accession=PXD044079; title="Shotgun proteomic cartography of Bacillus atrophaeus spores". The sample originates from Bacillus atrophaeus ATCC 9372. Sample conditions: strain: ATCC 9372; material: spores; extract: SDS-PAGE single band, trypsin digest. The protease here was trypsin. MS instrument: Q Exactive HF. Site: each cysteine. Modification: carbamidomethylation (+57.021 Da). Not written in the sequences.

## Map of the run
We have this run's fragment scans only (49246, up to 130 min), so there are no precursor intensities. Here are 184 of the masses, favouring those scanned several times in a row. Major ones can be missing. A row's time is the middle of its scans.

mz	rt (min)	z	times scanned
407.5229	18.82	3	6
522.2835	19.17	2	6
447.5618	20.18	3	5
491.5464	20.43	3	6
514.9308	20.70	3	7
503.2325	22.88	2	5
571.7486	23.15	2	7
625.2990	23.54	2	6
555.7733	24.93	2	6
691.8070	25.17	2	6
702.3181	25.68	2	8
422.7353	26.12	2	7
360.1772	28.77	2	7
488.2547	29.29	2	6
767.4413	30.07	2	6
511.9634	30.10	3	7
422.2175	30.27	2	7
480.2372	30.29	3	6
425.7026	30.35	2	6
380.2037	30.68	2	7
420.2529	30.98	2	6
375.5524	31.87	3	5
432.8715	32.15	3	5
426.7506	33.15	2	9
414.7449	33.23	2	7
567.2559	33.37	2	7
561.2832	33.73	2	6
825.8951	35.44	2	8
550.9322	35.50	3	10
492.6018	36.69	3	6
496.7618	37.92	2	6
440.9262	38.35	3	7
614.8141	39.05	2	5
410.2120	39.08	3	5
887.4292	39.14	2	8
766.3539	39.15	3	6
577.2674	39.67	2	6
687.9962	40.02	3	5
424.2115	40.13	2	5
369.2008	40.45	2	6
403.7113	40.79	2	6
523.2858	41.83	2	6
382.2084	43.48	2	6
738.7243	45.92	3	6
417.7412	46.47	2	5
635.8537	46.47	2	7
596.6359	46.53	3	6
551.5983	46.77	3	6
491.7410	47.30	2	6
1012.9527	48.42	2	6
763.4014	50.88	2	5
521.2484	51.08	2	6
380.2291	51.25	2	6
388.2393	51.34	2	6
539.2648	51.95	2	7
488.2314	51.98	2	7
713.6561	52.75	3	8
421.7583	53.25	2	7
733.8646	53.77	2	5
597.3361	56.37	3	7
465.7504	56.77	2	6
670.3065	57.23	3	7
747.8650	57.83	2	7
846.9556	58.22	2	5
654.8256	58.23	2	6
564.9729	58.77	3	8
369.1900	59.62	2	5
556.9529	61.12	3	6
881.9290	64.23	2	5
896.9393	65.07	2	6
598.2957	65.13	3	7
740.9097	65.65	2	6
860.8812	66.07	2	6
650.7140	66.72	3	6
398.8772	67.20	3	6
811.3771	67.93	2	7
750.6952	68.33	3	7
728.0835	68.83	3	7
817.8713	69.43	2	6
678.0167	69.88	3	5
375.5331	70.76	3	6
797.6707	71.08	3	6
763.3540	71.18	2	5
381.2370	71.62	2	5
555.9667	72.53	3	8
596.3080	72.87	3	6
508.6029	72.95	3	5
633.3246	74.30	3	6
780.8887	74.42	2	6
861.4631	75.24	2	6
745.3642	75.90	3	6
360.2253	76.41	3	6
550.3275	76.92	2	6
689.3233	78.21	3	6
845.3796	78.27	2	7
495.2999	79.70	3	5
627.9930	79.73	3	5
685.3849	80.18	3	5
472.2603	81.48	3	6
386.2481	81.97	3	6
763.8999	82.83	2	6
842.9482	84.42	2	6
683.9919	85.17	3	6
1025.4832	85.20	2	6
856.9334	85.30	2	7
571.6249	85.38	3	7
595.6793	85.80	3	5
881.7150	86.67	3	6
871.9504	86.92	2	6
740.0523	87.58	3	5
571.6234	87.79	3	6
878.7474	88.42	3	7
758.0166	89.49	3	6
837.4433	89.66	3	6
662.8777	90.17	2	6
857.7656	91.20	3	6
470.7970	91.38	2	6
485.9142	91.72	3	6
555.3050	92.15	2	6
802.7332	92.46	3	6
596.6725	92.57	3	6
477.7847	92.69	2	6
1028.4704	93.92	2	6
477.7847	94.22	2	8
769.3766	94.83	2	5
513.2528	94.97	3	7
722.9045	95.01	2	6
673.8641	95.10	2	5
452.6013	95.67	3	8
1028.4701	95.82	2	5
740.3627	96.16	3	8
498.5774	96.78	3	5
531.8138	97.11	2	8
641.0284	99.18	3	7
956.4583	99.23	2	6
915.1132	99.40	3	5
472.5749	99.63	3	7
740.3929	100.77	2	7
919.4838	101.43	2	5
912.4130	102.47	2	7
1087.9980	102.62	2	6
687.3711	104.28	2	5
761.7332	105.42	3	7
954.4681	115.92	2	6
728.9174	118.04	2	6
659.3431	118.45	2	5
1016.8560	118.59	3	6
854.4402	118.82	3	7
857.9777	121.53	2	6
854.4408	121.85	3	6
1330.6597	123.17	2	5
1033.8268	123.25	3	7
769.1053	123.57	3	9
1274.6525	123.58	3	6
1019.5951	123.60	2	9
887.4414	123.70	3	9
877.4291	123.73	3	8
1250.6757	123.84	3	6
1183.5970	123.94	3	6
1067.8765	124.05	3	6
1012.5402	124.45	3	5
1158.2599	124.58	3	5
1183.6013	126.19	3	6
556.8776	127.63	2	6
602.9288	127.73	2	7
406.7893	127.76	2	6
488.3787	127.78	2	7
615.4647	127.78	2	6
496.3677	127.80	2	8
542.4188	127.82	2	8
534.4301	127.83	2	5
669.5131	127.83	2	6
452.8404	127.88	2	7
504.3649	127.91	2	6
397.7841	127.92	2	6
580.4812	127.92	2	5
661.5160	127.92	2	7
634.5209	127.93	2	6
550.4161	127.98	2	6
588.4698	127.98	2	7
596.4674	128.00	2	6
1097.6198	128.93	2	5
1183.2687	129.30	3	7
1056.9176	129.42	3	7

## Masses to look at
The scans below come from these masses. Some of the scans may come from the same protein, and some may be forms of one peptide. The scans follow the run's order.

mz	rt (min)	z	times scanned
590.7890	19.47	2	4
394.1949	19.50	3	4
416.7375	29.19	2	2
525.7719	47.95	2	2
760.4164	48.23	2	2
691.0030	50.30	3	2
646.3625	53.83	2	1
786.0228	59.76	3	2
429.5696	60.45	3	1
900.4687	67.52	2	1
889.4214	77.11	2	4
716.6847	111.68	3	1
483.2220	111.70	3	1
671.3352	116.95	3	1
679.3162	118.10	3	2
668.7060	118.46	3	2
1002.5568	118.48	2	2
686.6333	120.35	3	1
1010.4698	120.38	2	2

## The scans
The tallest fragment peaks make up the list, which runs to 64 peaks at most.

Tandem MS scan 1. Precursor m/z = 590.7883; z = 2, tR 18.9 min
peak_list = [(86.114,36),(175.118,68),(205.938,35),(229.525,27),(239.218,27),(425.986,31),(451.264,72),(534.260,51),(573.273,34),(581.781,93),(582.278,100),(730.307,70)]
Labelled peaks: 175.118 = y1 +R; 451.264 = y3 +IY; 730.307 = b6; 581.781 = precursor-H2O++; 582.278 = precursor-NH3++
Peptide: QSERNDIYR (confidence 90%)

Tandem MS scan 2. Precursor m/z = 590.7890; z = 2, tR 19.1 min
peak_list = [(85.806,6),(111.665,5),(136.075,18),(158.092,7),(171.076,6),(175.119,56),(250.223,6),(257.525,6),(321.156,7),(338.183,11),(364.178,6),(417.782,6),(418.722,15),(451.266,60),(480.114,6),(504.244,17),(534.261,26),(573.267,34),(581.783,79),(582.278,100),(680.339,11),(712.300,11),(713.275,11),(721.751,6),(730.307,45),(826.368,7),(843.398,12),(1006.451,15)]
Same precursor as scan 1 and at about the same time. Shared peaks include scan 1's b6, y1 and y3.
Labelled peaks: 175.119 = y1 +R; 338.183 = y2 +Y; 451.266 = y3 +I; 680.339 = y5 +ND; 418.722 = y6++ +R; 730.307 = b6; 843.398 = b7 +I; 1006.451 = b8 +Y; 158.092 = y1-NH3; 321.156 = y2-NH3; 712.300 = b6-H2O; 826.368 = b7-NH3; 581.783 = precursor-H2O++; 582.278 = precursor-NH3++; 136.075 = imm. Y
Peptide: QSERNDIYR (confidence 99%)

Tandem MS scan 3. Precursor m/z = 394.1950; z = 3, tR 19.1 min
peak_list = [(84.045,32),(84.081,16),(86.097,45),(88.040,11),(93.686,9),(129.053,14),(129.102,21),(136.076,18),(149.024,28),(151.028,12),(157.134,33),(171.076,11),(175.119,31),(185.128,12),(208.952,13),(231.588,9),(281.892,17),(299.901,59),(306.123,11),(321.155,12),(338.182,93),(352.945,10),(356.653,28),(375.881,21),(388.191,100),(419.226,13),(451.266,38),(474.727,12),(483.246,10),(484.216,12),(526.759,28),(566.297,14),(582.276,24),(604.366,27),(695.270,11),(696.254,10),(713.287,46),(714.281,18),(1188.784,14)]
The same neutral mass as scan 2, at another charge and at about the same time. The peaks in common include that scan's y1, y2 and y3.
Labelled peaks: 175.119 = y1 +R; 338.182 = y2 +Y; 451.266 = y3 +I; 566.297 = y4 +D; 483.246 = y7++ +ERN; 526.759 = y8++ +S; 321.155 = y2-NH3; 474.727 = y7-NH3++; 484.216 = b4-NH3; 713.287 = b6-NH3; 356.653 = b6-H2O++; 388.191 = precursor-H2O+++; 84.045 = imm. E-H2O; 86.097 = imm. L/I; 88.040 = imm. D; 136.076 = imm. Y
Peptide: QSERNDIYR (confidence 99%)

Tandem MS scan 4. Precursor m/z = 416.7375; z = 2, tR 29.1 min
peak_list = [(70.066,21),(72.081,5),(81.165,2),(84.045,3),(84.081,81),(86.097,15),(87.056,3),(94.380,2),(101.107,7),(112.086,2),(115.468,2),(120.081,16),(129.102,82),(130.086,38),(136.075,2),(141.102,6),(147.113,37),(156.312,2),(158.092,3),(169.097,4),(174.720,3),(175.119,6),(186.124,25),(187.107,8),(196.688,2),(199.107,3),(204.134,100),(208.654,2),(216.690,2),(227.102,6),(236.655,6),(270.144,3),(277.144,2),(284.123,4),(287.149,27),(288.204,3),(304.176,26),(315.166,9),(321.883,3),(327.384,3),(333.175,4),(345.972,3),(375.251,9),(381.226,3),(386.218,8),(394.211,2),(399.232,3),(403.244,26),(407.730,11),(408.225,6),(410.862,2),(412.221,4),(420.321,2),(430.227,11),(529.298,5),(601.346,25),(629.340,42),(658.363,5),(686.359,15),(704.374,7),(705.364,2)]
Labelled peaks: 147.113 = y1 +K; 204.134 = y2 +G; 333.175 = y3 +E; 430.227 = y4 +P; 529.298 = y5 +V; 304.176 = b2 +FR; 403.244 = b3 +V; 629.340 = b5 +PE; 686.359 = b6 +G; 129.102 = y1-H2O; 130.086 = y1-NH3; 186.124 = y2-H2O; 187.107 = y2-NH3; 315.166 = y3-H2O; 412.221 = y4-H2O; 287.149 = b2-NH3; 386.218 = b3-NH3; 375.251 = a3; 601.346 = a5; 658.363 = a6; 407.730 = precursor-H2O++; 408.225 = precursor-NH3++; 199.107 = internal PE-CO; 227.102 = internal PE; 284.123 = internal PEG; 70.066 = imm. P; 72.081 = imm. V; 84.045 = imm. E-H2O; 84.081 = imm. K-NH3; 101.107 = imm. K; 112.086 = imm. R-NH3; 120.081 = imm. F
Peptide: FRVPEGK (confidence 99%)

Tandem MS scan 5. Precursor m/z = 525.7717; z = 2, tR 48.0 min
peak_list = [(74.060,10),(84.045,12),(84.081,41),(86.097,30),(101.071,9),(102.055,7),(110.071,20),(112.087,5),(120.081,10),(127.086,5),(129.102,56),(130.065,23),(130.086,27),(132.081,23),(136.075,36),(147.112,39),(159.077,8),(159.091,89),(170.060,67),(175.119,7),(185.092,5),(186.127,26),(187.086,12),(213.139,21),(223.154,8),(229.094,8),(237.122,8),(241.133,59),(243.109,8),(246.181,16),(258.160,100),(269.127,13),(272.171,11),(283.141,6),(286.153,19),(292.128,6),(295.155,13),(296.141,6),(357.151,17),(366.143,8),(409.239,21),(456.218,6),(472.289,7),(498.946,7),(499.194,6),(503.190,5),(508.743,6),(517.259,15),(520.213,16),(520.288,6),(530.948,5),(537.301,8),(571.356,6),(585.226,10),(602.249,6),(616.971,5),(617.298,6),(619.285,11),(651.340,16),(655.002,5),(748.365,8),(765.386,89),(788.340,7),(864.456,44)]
Labelled peaks: 147.112 = y1 +K; 246.181 = y2 +V; 409.239 = y3 +Y; 537.301 = y4 +Q; 651.340 = y5 +N; 765.386 = y6 +N; 864.456 = y7 +V; 286.153 = b2 +WV; 129.102 = y1-H2O; 130.086 = y1-NH3; 748.365 = y6-NH3; 788.340 = b6-NH3; 258.160 = a2; 517.259 = precursor-NH3++; 229.094 = internal NN; 243.109 = internal NQ; 292.128 = internal QY; 357.151 = internal NNQ; 456.218 = internal VNNQ; 520.213 = internal NNQY; 84.045 = imm. Q-NH3; 84.081 = imm. K-NH3; 101.071 = imm. Q; 136.075 = imm. Y; 159.091 = imm. W
Peptide: WVNNQYVK (confidence 99%)

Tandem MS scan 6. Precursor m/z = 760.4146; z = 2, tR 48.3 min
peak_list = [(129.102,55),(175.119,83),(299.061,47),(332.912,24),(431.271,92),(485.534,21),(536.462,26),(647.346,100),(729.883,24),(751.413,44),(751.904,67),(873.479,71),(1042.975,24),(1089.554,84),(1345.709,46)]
Labelled peaks: 175.119 = y1 +R; 431.271 = y3 +QK; 647.346 = y5 +TD; 873.479 = b7; 1089.554 = b9 +TD; 1345.709 = b11 +QK; 751.413 = precursor-H2O++; 751.904 = precursor-NH3++
Peptide: FIIRVEDTDQKR (confidence 90%)

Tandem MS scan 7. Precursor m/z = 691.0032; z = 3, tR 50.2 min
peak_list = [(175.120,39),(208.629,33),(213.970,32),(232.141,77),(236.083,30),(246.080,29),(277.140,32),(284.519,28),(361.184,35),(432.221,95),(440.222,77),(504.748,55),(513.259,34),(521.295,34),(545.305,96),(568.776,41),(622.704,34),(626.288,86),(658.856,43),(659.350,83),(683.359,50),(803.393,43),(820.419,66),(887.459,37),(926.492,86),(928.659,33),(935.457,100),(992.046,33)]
Labelled peaks: 175.120 = y1 +R; 232.141 = y2 +G; 361.184 = y3 +E; 432.221 = y4 +A; 545.305 = y5 +L; 935.457 = y8 +DQF; 521.295 = b4; 440.222 = b7++ +TQE; 504.748 = b8++ +E; 568.776 = b9++ +Q; 626.288 = b10++ +D; 277.140 = b2-NH3
Peptide: HRNLTQEEQDQFLAEGR (confidence 99%)

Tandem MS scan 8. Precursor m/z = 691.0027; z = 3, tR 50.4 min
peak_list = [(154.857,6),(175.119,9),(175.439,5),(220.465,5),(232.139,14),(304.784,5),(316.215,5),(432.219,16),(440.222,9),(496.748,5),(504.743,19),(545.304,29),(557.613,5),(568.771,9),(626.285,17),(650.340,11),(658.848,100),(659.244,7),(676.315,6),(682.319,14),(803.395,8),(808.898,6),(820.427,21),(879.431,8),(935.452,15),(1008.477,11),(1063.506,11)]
The same precursor as scan 7 and at about the same time. Shared peaks include that scan's b8++, b9++, b10++, y1, y2, y4, y5 and y8.
Labelled peaks: 175.119 = y1 +R; 232.139 = y2 +G; 432.219 = y4 +AE; 545.304 = y5 +L; 820.427 = y7 +QF; 935.452 = y8 +D; 1063.506 = y9 +Q; 879.431 = b7; 440.222 = b7++; 1008.477 = b8 +E; 504.743 = b8++; 568.771 = b9++ +Q; 626.285 = b10++ +D; 803.395 = y7-NH3
Peptide: HRNLTQEEQDQFLAEGR (confidence 99%)

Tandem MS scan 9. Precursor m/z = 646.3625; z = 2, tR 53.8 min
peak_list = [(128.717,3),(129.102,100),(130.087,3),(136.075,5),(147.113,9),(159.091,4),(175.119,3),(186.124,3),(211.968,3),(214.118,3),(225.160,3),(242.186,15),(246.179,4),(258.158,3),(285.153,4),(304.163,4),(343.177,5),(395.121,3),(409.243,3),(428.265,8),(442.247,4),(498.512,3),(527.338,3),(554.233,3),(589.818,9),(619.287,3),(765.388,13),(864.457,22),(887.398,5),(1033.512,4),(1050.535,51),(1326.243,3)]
Compared with scan 5, the neutral mass is about 241.18 Da heavier. Shared peaks include scan 5's y1, y2, y3, y6 and y7. Moved by the same mass: scan 5's b2 to 527.338 (b4 here).
Labelled peaks: 147.113 = y1 +K; 246.179 = y2 +V; 409.243 = y3 +Y; 765.388 = y6 +NNQ; 864.457 = y7 +V; 1050.535 = y8 +W; 589.818 = y9++ +K; 242.186 = b2 +LK; 428.265 = b3 +W; 527.338 = b4 +V; 129.102 = y1-H2O; 130.087 = y1-NH3; 1033.512 = y8-NH3; 225.160 = b2-NH3; 186.124 = internal VN-CO; 214.118 = internal VN; 136.075 = imm. Y; 159.091 = imm. W
Peptide: LKWVNNQYVK (confidence 99%)

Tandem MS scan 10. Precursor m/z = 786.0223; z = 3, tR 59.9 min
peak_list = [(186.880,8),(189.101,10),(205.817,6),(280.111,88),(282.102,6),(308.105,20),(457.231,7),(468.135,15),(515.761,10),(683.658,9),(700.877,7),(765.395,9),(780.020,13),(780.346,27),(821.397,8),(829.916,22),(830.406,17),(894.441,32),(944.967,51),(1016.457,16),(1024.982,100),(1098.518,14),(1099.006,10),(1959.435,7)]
Labelled peaks: 515.761 = y8++; 700.877 = y11++ +LEK; 765.395 = y12++ +E; 829.916 = y13++ +E; 894.441 = y14++ +E; 944.967 = y15++ +T; 1024.982 = y16++ +C; 683.658 = y16+++; 1098.518 = y17++ +F; 308.105 = b2 +CF; 468.135 = b3 +C; 821.397 = y13-NH3++; 1016.457 = y16-NH3++; 280.111 = a2; 780.020 = precursor-H2O+++; 780.346 = precursor-NH3+++
Peptide: CFCTEEELEKEREEQIAR (confidence 90%)

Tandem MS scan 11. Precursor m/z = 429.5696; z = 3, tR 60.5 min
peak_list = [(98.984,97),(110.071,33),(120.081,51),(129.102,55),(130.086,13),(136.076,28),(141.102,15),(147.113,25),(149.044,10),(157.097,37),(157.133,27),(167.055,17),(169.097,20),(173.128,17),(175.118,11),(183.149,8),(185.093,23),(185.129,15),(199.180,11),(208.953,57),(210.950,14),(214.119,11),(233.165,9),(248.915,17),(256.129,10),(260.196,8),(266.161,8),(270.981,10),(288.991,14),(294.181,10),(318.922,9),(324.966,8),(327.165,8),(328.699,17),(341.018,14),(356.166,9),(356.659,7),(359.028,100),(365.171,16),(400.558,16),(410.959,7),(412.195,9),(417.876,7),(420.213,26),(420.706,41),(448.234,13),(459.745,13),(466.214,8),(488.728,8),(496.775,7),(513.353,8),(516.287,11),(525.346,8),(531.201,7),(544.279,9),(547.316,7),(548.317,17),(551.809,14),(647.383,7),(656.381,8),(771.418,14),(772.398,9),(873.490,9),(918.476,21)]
Labelled peaks: 147.113 = y1 +K; 260.196 = y2 +L; 525.346 = y4 +HK; 656.381 = y5 +M; 328.699 = y5++; 771.418 = y6 +D; 918.476 = y7 +F; 459.745 = y7++; 551.809 = y9++ +AL; 400.558 = y10+++ +P; 185.093 = b2 +SP; 256.129 = b3 +A; 516.287 = b5 +LF; 129.102 = y1-H2O; 130.086 = y1-NH3; 157.097 = a2; 531.201 = internal FDMH; 544.279 = internal PALFD; 110.071 = imm. H; 120.081 = imm. F
Peptide: SPALFDMHKLK (confidence 99%)

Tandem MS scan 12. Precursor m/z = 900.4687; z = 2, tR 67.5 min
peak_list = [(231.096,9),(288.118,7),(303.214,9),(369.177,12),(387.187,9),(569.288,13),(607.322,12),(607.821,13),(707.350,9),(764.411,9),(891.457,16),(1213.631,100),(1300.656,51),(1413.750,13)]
Labelled peaks: 303.214 = y2 +RK; 1213.631 = y9; 607.322 = y9++; 1300.656 = y10 +S; 1413.750 = y11 +L; 387.187 = b4; 369.177 = b4-H2O; 569.288 = b6-H2O; 891.457 = precursor-H2O++; 231.096 = internal TE; 288.118 = internal GTE; 607.821 = y9++ M+1
Peptide: VGTELSPEQQEWIRK (confidence 90%)

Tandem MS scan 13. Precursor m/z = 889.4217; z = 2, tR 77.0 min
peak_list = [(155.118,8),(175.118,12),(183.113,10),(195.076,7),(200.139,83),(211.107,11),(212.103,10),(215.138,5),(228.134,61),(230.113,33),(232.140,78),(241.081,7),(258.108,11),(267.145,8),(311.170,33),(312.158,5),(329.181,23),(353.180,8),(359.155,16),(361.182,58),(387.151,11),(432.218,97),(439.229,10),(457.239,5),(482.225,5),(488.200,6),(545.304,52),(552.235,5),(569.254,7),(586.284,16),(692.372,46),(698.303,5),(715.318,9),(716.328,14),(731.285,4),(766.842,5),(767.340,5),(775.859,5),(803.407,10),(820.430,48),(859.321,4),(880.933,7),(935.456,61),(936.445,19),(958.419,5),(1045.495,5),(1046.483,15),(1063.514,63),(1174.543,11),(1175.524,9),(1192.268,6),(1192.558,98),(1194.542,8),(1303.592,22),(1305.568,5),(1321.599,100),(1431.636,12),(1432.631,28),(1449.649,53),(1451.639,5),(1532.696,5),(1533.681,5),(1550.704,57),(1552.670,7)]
Compared with scan 8, this peptide measures about 293.16 Da lighter. Shared peaks include scan 8's y1, y2, y4, y5, y7, y8 and y9. Moved by the same mass: scan 8's b7 to 586.284 (b5 here), b8 to 715.318 (b6 here).
Labelled peaks: 175.118 = y1 +R; 232.140 = y2 +G; 361.182 = y3 +E; 432.218 = y4 +A; 545.304 = y5 +L; 692.372 = y6 +F; 820.430 = y7 +Q; 935.456 = y8 +D; 1063.514 = y9 +Q; 1192.558 = y10 +E; 1321.599 = y11 +E; 1449.649 = y12 +Q; 1550.704 = y13 +T; 775.859 = y13++; 228.134 = b2 +NL; 329.181 = b3 +T; 457.239 = b4 +Q; 586.284 = b5 +E; 715.318 = b6 +E; 803.407 = y7-NH3; 1045.495 = y9-H2O; 1046.483 = y9-NH3; 1174.543 = y10-H2O; 1175.524 = y10-NH3; 1303.592 = y11-H2O; 1431.636 = y12-H2O; 1432.631 = y12-NH3; 716.328 = y12-H2O++; 1532.696 = y13-H2O; 1533.681 = y13-NH3; 767.340 = y13-NH3++; 211.107 = b2-NH3; 311.170 = b3-H2O; 312.158 = b3-NH3; 439.229 = b4-H2O; 569.254 = b5-NH3; 698.303 = b6-NH3; 200.139 = a2; 212.103 = internal TQ-H2O; 215.138 = internal LT; 230.113 = internal TQ; 258.108 = internal QE; 359.155 = internal TQE; 387.151 = internal QEE; 488.200 = internal TQEE
Peptide: NLTQEEQDQFLAEGR (confidence 99%)

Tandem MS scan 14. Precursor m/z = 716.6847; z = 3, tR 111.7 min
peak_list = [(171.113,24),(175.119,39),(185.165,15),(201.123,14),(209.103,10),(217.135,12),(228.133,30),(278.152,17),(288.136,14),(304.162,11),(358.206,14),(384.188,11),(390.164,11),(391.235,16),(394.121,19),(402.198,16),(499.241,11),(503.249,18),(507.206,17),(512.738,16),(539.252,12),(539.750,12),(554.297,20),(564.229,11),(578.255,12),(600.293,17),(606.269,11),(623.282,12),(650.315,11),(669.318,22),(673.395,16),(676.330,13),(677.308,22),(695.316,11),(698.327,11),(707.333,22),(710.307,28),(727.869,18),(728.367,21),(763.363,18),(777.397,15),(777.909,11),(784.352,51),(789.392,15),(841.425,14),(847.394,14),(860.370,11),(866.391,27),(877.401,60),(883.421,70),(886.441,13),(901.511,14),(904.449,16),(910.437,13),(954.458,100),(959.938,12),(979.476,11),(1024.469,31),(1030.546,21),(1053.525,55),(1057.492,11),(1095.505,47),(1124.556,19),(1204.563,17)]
Labelled peaks: 278.152 = y2 +MK; 391.235 = y3 +L; 554.297 = y4 +Y; 669.318 = y5 +D; 784.352 = y6 +D; 883.421 = y7 +V; 954.458 = y8 +A; 1053.525 = y9 +V; 1124.556 = y10 +A; 402.198 = b4; 600.293 = b6 +PT; 763.363 = b7 +Y; 877.401 = b8 +N; 1024.469 = b9 +F; 512.738 = b9++; 1095.505 = b10 +A; 866.391 = y7-NH3; 384.188 = b4-H2O; 860.370 = b8-NH3; 539.252 = b10-H2O++; 171.113 = internal AV; 394.121 = internal DDY; 507.206 = internal DDYL; 623.282 = internal PTYNF; 539.750 = b10-H2O++ M+1
Peptide: KDGTPTYNFAVAVDDYLMK (confidence 99%)

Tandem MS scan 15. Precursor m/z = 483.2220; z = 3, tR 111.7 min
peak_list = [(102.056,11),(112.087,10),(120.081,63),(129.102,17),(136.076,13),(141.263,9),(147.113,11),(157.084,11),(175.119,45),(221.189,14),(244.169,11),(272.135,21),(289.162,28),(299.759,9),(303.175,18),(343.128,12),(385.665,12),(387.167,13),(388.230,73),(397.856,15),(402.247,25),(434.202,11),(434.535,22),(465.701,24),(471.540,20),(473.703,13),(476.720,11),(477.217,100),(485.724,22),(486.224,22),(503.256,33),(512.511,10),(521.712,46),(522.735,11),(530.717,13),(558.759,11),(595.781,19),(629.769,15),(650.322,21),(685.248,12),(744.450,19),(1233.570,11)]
Labelled peaks: 175.119 = y1 +R; 289.162 = y2 +N; 388.230 = y3 +V; 503.256 = y4 +D; 650.322 = y5 +F; 465.701 = y7++ +E[+37.9469]I; 595.781 = y9++ +FI; 685.248 = b5; 272.135 = y2-NH3; 486.224 = y4-NH3; 387.167 = b3-H2O; 102.056 = a1; 477.217 = precursor-H2O+++; 112.087 = imm. R-NH3; 120.081 = imm. F
Peptide: EQFIEIFDVNR with a calcium ion in place of two protons (+37.947 Da) (unlocalised) (confidence 90%)

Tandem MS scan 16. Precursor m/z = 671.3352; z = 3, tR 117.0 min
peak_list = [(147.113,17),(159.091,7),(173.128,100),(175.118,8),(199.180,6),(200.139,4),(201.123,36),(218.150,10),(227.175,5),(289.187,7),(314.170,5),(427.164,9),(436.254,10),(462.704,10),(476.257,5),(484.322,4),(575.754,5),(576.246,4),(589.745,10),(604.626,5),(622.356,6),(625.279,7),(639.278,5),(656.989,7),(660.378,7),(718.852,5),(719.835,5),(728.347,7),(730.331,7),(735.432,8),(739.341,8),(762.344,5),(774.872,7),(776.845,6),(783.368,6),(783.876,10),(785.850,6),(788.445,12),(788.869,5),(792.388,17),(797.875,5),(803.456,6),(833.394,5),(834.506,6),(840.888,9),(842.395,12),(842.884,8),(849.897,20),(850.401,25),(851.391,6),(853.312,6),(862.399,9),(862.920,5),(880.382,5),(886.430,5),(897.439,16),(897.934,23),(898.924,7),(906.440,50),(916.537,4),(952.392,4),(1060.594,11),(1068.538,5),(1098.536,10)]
Labelled peaks: 147.113 = y1 +K; 218.150 = y2 +A; 289.187 = y3 +A; 436.254 = y4 +F; 622.356 = y6 +SV; 735.432 = y7 +L; 834.506 = y8 +V; 1060.594 = y10 +PE; 792.388 = y14++; 849.897 = y15++ +D; 906.440 = y16++ +L; 604.626 = y16+++; 201.123 = b2 +TV; 952.392 = b8; 200.139 = y2-H2O; 783.876 = y14-NH3++; 840.888 = y15-H2O++; 897.439 = y16-H2O++; 897.934 = y16-NH3++; 173.128 = a2; 850.401 = y15++ M+1
Peptide: TVLDEEQVPEVLSVFAAK plus a calcium ion in place of two protons (+37.947 Da), site not determined (confidence 90%)

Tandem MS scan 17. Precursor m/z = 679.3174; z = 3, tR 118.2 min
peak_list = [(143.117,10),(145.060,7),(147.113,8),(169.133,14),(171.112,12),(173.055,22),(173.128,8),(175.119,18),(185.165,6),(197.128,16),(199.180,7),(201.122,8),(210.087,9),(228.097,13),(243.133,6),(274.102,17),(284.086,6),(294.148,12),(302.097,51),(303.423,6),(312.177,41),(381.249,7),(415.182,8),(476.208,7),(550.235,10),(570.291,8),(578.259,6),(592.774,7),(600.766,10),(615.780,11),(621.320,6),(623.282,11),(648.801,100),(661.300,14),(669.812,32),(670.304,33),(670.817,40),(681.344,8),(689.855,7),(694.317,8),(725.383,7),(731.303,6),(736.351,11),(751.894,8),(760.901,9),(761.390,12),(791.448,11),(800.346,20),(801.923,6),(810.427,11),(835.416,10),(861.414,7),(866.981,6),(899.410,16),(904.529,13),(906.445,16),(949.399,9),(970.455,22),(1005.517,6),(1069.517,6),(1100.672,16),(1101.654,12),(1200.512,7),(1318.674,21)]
Labelled peaks: 147.113 = y1 +K; 294.148 = y2 +M[+15.9949]; 570.291 = y4 +YL; 800.346 = y6 +DD; 899.410 = y7 +V; 970.455 = y8 +A; 1069.517 = y9 +V; 173.055 = b2 +DG; 274.102 = b3 +T; 621.320 = y5-CH4SO; 736.351 = y6-CH4SO; 835.416 = y7-CH4SO; 1005.517 = y9-CH4SO; 731.303 = b7-H2O; 949.399 = b9-H2O; 145.060 = a2
Peptide: DGTPTYNFAVAVDDYLM[+15.9949]K (confidence 99%)

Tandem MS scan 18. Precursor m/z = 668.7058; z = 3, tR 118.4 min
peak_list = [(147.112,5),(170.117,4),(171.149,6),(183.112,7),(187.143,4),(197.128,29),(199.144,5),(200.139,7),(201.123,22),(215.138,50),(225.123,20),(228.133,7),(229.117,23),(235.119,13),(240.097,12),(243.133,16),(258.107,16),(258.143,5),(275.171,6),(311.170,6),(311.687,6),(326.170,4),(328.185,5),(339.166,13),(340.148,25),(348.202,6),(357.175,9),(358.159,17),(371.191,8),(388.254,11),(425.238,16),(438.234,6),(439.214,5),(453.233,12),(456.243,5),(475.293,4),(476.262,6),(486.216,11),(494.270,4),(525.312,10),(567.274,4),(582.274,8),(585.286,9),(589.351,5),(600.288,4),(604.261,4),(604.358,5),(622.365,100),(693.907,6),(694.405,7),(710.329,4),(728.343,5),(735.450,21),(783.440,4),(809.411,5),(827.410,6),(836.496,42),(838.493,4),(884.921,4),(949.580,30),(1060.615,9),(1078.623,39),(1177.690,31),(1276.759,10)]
Labelled peaks: 147.112 = y1 +K; 275.171 = y2 +Q; 388.254 = y3 +L; 525.312 = y4 +H; 622.365 = y5 +P; 311.687 = y5++; 735.450 = y6 +L; 836.496 = y7 +T; 949.580 = y8 +L; 475.293 = y8++; 1078.623 = y9 +E; 1177.690 = y10 +V; 589.351 = y10++; 1276.759 = y11 +V; 243.133 = b2 +EL; 358.159 = b3 +D; 600.288 = b5 +LE; 728.343 = b6 +Q; 827.410 = b7 +V; 258.143 = y2-NH3; 1060.615 = y9-H2O; 693.907 = y12-H2O++; 694.405 = y12-NH3++; 225.123 = b2-H2O; 340.148 = b3-H2O; 453.233 = b4-H2O; 582.274 = b5-H2O; 710.329 = b6-H2O; 215.138 = a2; 171.149 = internal VV-CO; 199.144 = internal VV; 200.139 = internal QV-CO; 201.123 = internal LD-CO; 228.133 = internal QV; 229.117 = internal LD; 235.119 = internal PH; 240.097 = internal EQ-H2O; 258.107 = internal EQ; 328.185 = internal VVE; 339.166 = internal EQV-H2O; 348.202 = internal LPH; 357.175 = internal EQV; 371.191 = internal LEQ; 456.243 = internal EQVV; 476.262 = internal PHLQ; 486.216 = internal DLEQ
Peptide: ELDLEQVVELTLPHLQK (confidence 99%)

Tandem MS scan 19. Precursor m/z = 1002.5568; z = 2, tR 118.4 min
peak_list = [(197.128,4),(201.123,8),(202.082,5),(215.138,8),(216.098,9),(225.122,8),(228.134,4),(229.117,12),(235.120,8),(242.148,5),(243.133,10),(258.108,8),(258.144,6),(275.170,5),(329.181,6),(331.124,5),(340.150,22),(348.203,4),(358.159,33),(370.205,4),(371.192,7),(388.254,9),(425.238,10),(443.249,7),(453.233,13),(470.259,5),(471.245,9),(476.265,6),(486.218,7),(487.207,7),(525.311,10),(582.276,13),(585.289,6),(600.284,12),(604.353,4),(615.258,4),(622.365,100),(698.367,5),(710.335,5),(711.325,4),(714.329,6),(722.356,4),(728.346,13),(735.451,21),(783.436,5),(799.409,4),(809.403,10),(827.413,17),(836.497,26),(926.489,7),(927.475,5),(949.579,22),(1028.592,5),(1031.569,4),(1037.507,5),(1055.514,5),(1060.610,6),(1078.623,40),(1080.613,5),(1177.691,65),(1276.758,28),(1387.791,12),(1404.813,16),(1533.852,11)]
Same neutral mass as scan 18, in a different charge state and at about the same time. The peaks in common include scan 18's y4, y5, y6, y7, y8, y9, y10 and y11.
Labelled peaks: 275.170 = y2 +QK; 388.254 = y3 +L; 525.311 = y4 +H; 622.365 = y5 +P; 735.451 = y6 +L; 836.497 = y7 +T; 949.579 = y8 +L; 1078.623 = y9 +E; 1177.691 = y10 +V; 1276.758 = y11 +V; 1404.813 = y12 +Q; 1533.852 = y13 +E; 243.133 = b2 +EL; 358.159 = b3 +D; 471.245 = b4 +L; 600.284 = b5 +E; 728.346 = b6 +Q; 827.413 = b7 +V; 926.489 = b8 +V; 1055.514 = b9 +E; 258.144 = y2-NH3; 1060.610 = y9-H2O; 1387.791 = y12-NH3; 225.122 = b2-H2O; 340.150 = b3-H2O; 453.233 = b4-H2O; 582.276 = b5-H2O; 710.335 = b6-H2O; 711.325 = b6-NH3; 809.403 = b7-H2O; 1037.507 = b9-H2O; 215.138 = a2; 443.249 = a4; 201.123 = internal LD-CO; 228.134 = internal QV; 229.117 = internal LD; 235.120 = internal PH; 242.148 = internal LQ; 258.108 = internal EQ; 348.203 = internal LPH; 371.192 = internal LEQ; 470.259 = internal LEQV; 486.218 = internal DLEQ
Peptide: ELDLEQVVELTLPHLQK (confidence 99%)

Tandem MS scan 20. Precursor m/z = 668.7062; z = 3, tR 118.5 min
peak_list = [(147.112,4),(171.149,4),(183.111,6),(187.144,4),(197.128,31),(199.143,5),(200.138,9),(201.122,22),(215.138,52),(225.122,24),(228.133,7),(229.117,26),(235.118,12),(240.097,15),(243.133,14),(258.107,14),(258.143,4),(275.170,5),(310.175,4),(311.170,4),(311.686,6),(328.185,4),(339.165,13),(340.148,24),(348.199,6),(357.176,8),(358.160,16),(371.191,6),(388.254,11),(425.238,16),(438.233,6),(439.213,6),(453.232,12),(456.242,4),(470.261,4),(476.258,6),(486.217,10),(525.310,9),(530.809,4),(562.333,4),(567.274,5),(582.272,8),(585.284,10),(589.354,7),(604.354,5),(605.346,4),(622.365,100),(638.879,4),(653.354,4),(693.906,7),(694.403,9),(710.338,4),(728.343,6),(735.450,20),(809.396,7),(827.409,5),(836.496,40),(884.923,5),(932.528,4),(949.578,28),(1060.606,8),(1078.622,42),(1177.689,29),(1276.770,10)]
Same precursor as scan 18 and at about the same time. Recurring here: that scan's y5, y5++, y6, y7, y8, y9, y10 and y10++.
Labelled peaks: 147.112 = y1 +K; 275.170 = y2 +Q; 388.254 = y3 +L; 525.310 = y4 +H; 622.365 = y5 +P; 311.686 = y5++; 735.450 = y6 +L; 836.496 = y7 +T; 949.578 = y8 +L; 1078.622 = y9 +E; 1177.689 = y10 +V; 589.354 = y10++; 638.879 = y11++ +V; 243.133 = b2 +EL; 358.160 = b3 +D; 728.343 = b6 +LEQ; 827.409 = b7 +V; 258.143 = y2-NH3; 1060.606 = y9-H2O; 530.809 = y9-H2O++; 693.906 = y12-H2O++; 694.403 = y12-NH3++; 225.122 = b2-H2O; 340.148 = b3-H2O; 453.232 = b4-H2O; 582.272 = b5-H2O; 710.338 = b6-H2O; 809.396 = b7-H2O; 215.138 = a2; 171.149 = internal VV-CO; 199.143 = internal VV; 200.138 = internal QV-CO; 201.122 = internal LD-CO; 228.133 = internal QV; 229.117 = internal LD; 235.118 = internal PH; 240.097 = internal EQ-H2O; 258.107 = internal EQ; 310.175 = internal VVE-H2O; 328.185 = internal VVE; 339.165 = internal EQV-H2O; 348.199 = internal LPH; 357.176 = internal EQV; 371.191 = internal LEQ; 456.242 = internal EQVV; 470.261 = internal LEQV; 476.258 = internal PHLQ; 486.217 = internal DLEQ
Peptide: ELDLEQVVELTLPHLQK (confidence 99%)

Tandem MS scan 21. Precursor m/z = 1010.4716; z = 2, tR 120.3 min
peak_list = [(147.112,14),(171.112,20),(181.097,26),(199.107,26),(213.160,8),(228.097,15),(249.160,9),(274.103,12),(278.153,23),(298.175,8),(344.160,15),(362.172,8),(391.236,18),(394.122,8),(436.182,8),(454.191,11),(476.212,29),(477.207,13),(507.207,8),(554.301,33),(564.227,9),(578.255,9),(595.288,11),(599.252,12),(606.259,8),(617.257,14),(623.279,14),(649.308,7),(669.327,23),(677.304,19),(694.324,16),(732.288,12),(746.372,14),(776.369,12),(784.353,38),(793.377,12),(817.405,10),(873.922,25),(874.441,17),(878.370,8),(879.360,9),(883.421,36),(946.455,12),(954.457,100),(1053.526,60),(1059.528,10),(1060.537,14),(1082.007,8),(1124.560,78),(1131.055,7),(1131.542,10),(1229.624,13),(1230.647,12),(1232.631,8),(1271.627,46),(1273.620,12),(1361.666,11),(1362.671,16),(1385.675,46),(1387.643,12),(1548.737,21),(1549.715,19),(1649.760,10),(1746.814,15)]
Compared with scan 17, the neutral mass is about 16.00 Da lighter. The peaks in common include scan 17's b3 and y1. Moved by the same mass: that scan's y2 to 278.153, y4 to 554.301, y6 to 784.353, y7 to 883.421, y8 to 954.457.
Labelled peaks: 147.112 = y1 +K; 278.153 = y2 +M; 391.236 = y3 +L; 554.301 = y4 +Y; 669.327 = y5 +D; 784.353 = y6 +D; 883.421 = y7 +V; 954.457 = y8 +A; 1053.526 = y9 +V; 1124.560 = y10 +A; 1271.627 = y11 +F; 1385.675 = y12 +N; 1548.737 = y13 +Y; 873.922 = y15++ +PT; 274.103 = b3 +DGT; 454.191 = b5-H2O; 617.257 = b6-H2O; 732.288 = b7-NH3; 878.370 = b8-H2O; 171.112 = internal AV; 181.097 = internal TP-H2O; 199.107 = internal TP; 344.160 = internal PTY-H2O; 362.172 = internal PTY; 394.122 = internal DDY; 476.212 = internal PTYN; 507.207 = internal DDYL; 623.279 = internal PTYNF
Peptide: DGTPTYNFAVAVDDYLMK (confidence 99%)

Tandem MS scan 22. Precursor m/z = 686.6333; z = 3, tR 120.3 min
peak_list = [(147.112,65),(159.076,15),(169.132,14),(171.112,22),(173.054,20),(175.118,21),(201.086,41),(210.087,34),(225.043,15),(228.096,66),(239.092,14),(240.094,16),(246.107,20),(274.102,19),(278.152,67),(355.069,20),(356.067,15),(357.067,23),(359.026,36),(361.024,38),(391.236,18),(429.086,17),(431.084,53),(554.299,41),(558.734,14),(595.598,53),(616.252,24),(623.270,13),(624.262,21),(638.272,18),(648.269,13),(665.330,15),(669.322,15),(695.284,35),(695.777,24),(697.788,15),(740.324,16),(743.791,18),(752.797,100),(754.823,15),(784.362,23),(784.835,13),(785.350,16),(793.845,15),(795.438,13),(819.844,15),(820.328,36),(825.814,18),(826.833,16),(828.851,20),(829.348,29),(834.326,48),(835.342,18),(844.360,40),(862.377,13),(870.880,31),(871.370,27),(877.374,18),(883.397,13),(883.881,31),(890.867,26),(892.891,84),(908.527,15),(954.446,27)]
Labelled peaks: nothing assigned
Peptide: unidentified

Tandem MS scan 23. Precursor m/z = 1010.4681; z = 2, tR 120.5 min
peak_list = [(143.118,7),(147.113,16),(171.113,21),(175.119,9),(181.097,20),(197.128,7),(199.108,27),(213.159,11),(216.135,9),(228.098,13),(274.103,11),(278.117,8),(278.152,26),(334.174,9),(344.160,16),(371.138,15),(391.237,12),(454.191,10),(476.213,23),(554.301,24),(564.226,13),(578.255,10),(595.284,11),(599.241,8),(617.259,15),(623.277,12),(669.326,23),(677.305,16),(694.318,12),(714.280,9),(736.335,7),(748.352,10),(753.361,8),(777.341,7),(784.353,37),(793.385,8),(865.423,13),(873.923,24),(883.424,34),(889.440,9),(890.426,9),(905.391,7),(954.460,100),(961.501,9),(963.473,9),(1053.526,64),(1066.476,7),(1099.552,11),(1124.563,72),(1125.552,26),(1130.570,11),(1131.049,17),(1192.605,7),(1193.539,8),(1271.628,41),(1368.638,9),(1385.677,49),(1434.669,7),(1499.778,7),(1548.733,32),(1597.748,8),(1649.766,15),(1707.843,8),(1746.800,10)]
Same precursor as scan 21 and at about the same time. Recurring here: that scan's y7, y8, y9, y10, y11, y12, y13 and y15++.
Labelled peaks: 147.113 = y1 +K; 278.152 = y2 +M; 391.237 = y3 +L; 554.301 = y4 +Y; 669.326 = y5 +D; 784.353 = y6 +D; 883.424 = y7 +V; 954.460 = y8 +A; 1053.526 = y9 +V; 1124.563 = y10 +A; 1271.628 = y11 +F; 1385.677 = y12 +N; 1548.733 = y13 +Y; 1649.766 = y14 +T; 873.923 = y15++ +P; 274.103 = b3 +DGT; 1066.476 = b10; 1368.638 = y12-NH3; 454.191 = b5-H2O; 617.259 = b6-H2O; 143.118 = internal AV-CO; 171.113 = internal AV; 181.097 = internal TP-H2O; 199.108 = internal TP; 476.213 = internal PTYN; 623.277 = internal PTYNF; 694.318 = internal PTYNFA
Peptide: DGTPTYNFAVAVDDYLMK (confidence 99%)

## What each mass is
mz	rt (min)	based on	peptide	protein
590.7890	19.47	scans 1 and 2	QSERNDIYR	gltX
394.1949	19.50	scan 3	QSERNDIYR	gltX
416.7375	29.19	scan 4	FRVPEGK	gltX
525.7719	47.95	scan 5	WVNNQYVK	gltX
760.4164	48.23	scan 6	FIIRVEDTDQKR	gltX
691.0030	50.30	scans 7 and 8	HRNLTQEEQDQFLAEGR	gltX
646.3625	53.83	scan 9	LKWVNNQYVK	gltX
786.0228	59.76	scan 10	CFCTEEELEKEREEQIAR	gltX
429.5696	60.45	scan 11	SPALFDMHKLK	gltX
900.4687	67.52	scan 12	VGTELSPEQQEWIRK	gltX
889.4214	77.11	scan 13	NLTQEEQDQFLAEGR	gltX
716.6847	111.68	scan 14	KDGTPTYNFAVAVDDYLMK	gltX
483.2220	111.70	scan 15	EQFIEIFDVNR, carrying a calcium ion in place of two protons (+37.947 Da) at an undetermined site	gltX
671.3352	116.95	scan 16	TVLDEEQVPEVLSVFAAK and a calcium ion in place of two protons (+37.947 Da), position not fixed by the fragments	gltX
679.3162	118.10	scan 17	DGTPTYNFAVAVDDYLM[+15.9949]K	gltX
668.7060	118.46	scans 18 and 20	ELDLEQVVELTLPHLQK	gltX
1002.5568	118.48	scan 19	ELDLEQVVELTLPHLQK	gltX
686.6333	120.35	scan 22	no label	-
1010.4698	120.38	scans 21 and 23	DGTPTYNFAVAVDDYLMK	gltX

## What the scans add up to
- Scans 1, 2, 3, 4, 5, 6, 7, 8, 9, 10, 11, 12, 13, 14, 15, 16, 17, 18, 19, 20, 21 and 23: 15 peptides of Glutamate--tRNA ligase (gltX, A0ABN3ZL38). These scans cover residues 39-50, 85-93, 108-125, 135-151, 157-163, 190-208, 298-308, 312-347, 351-365 and 400-417 of its 483 residues.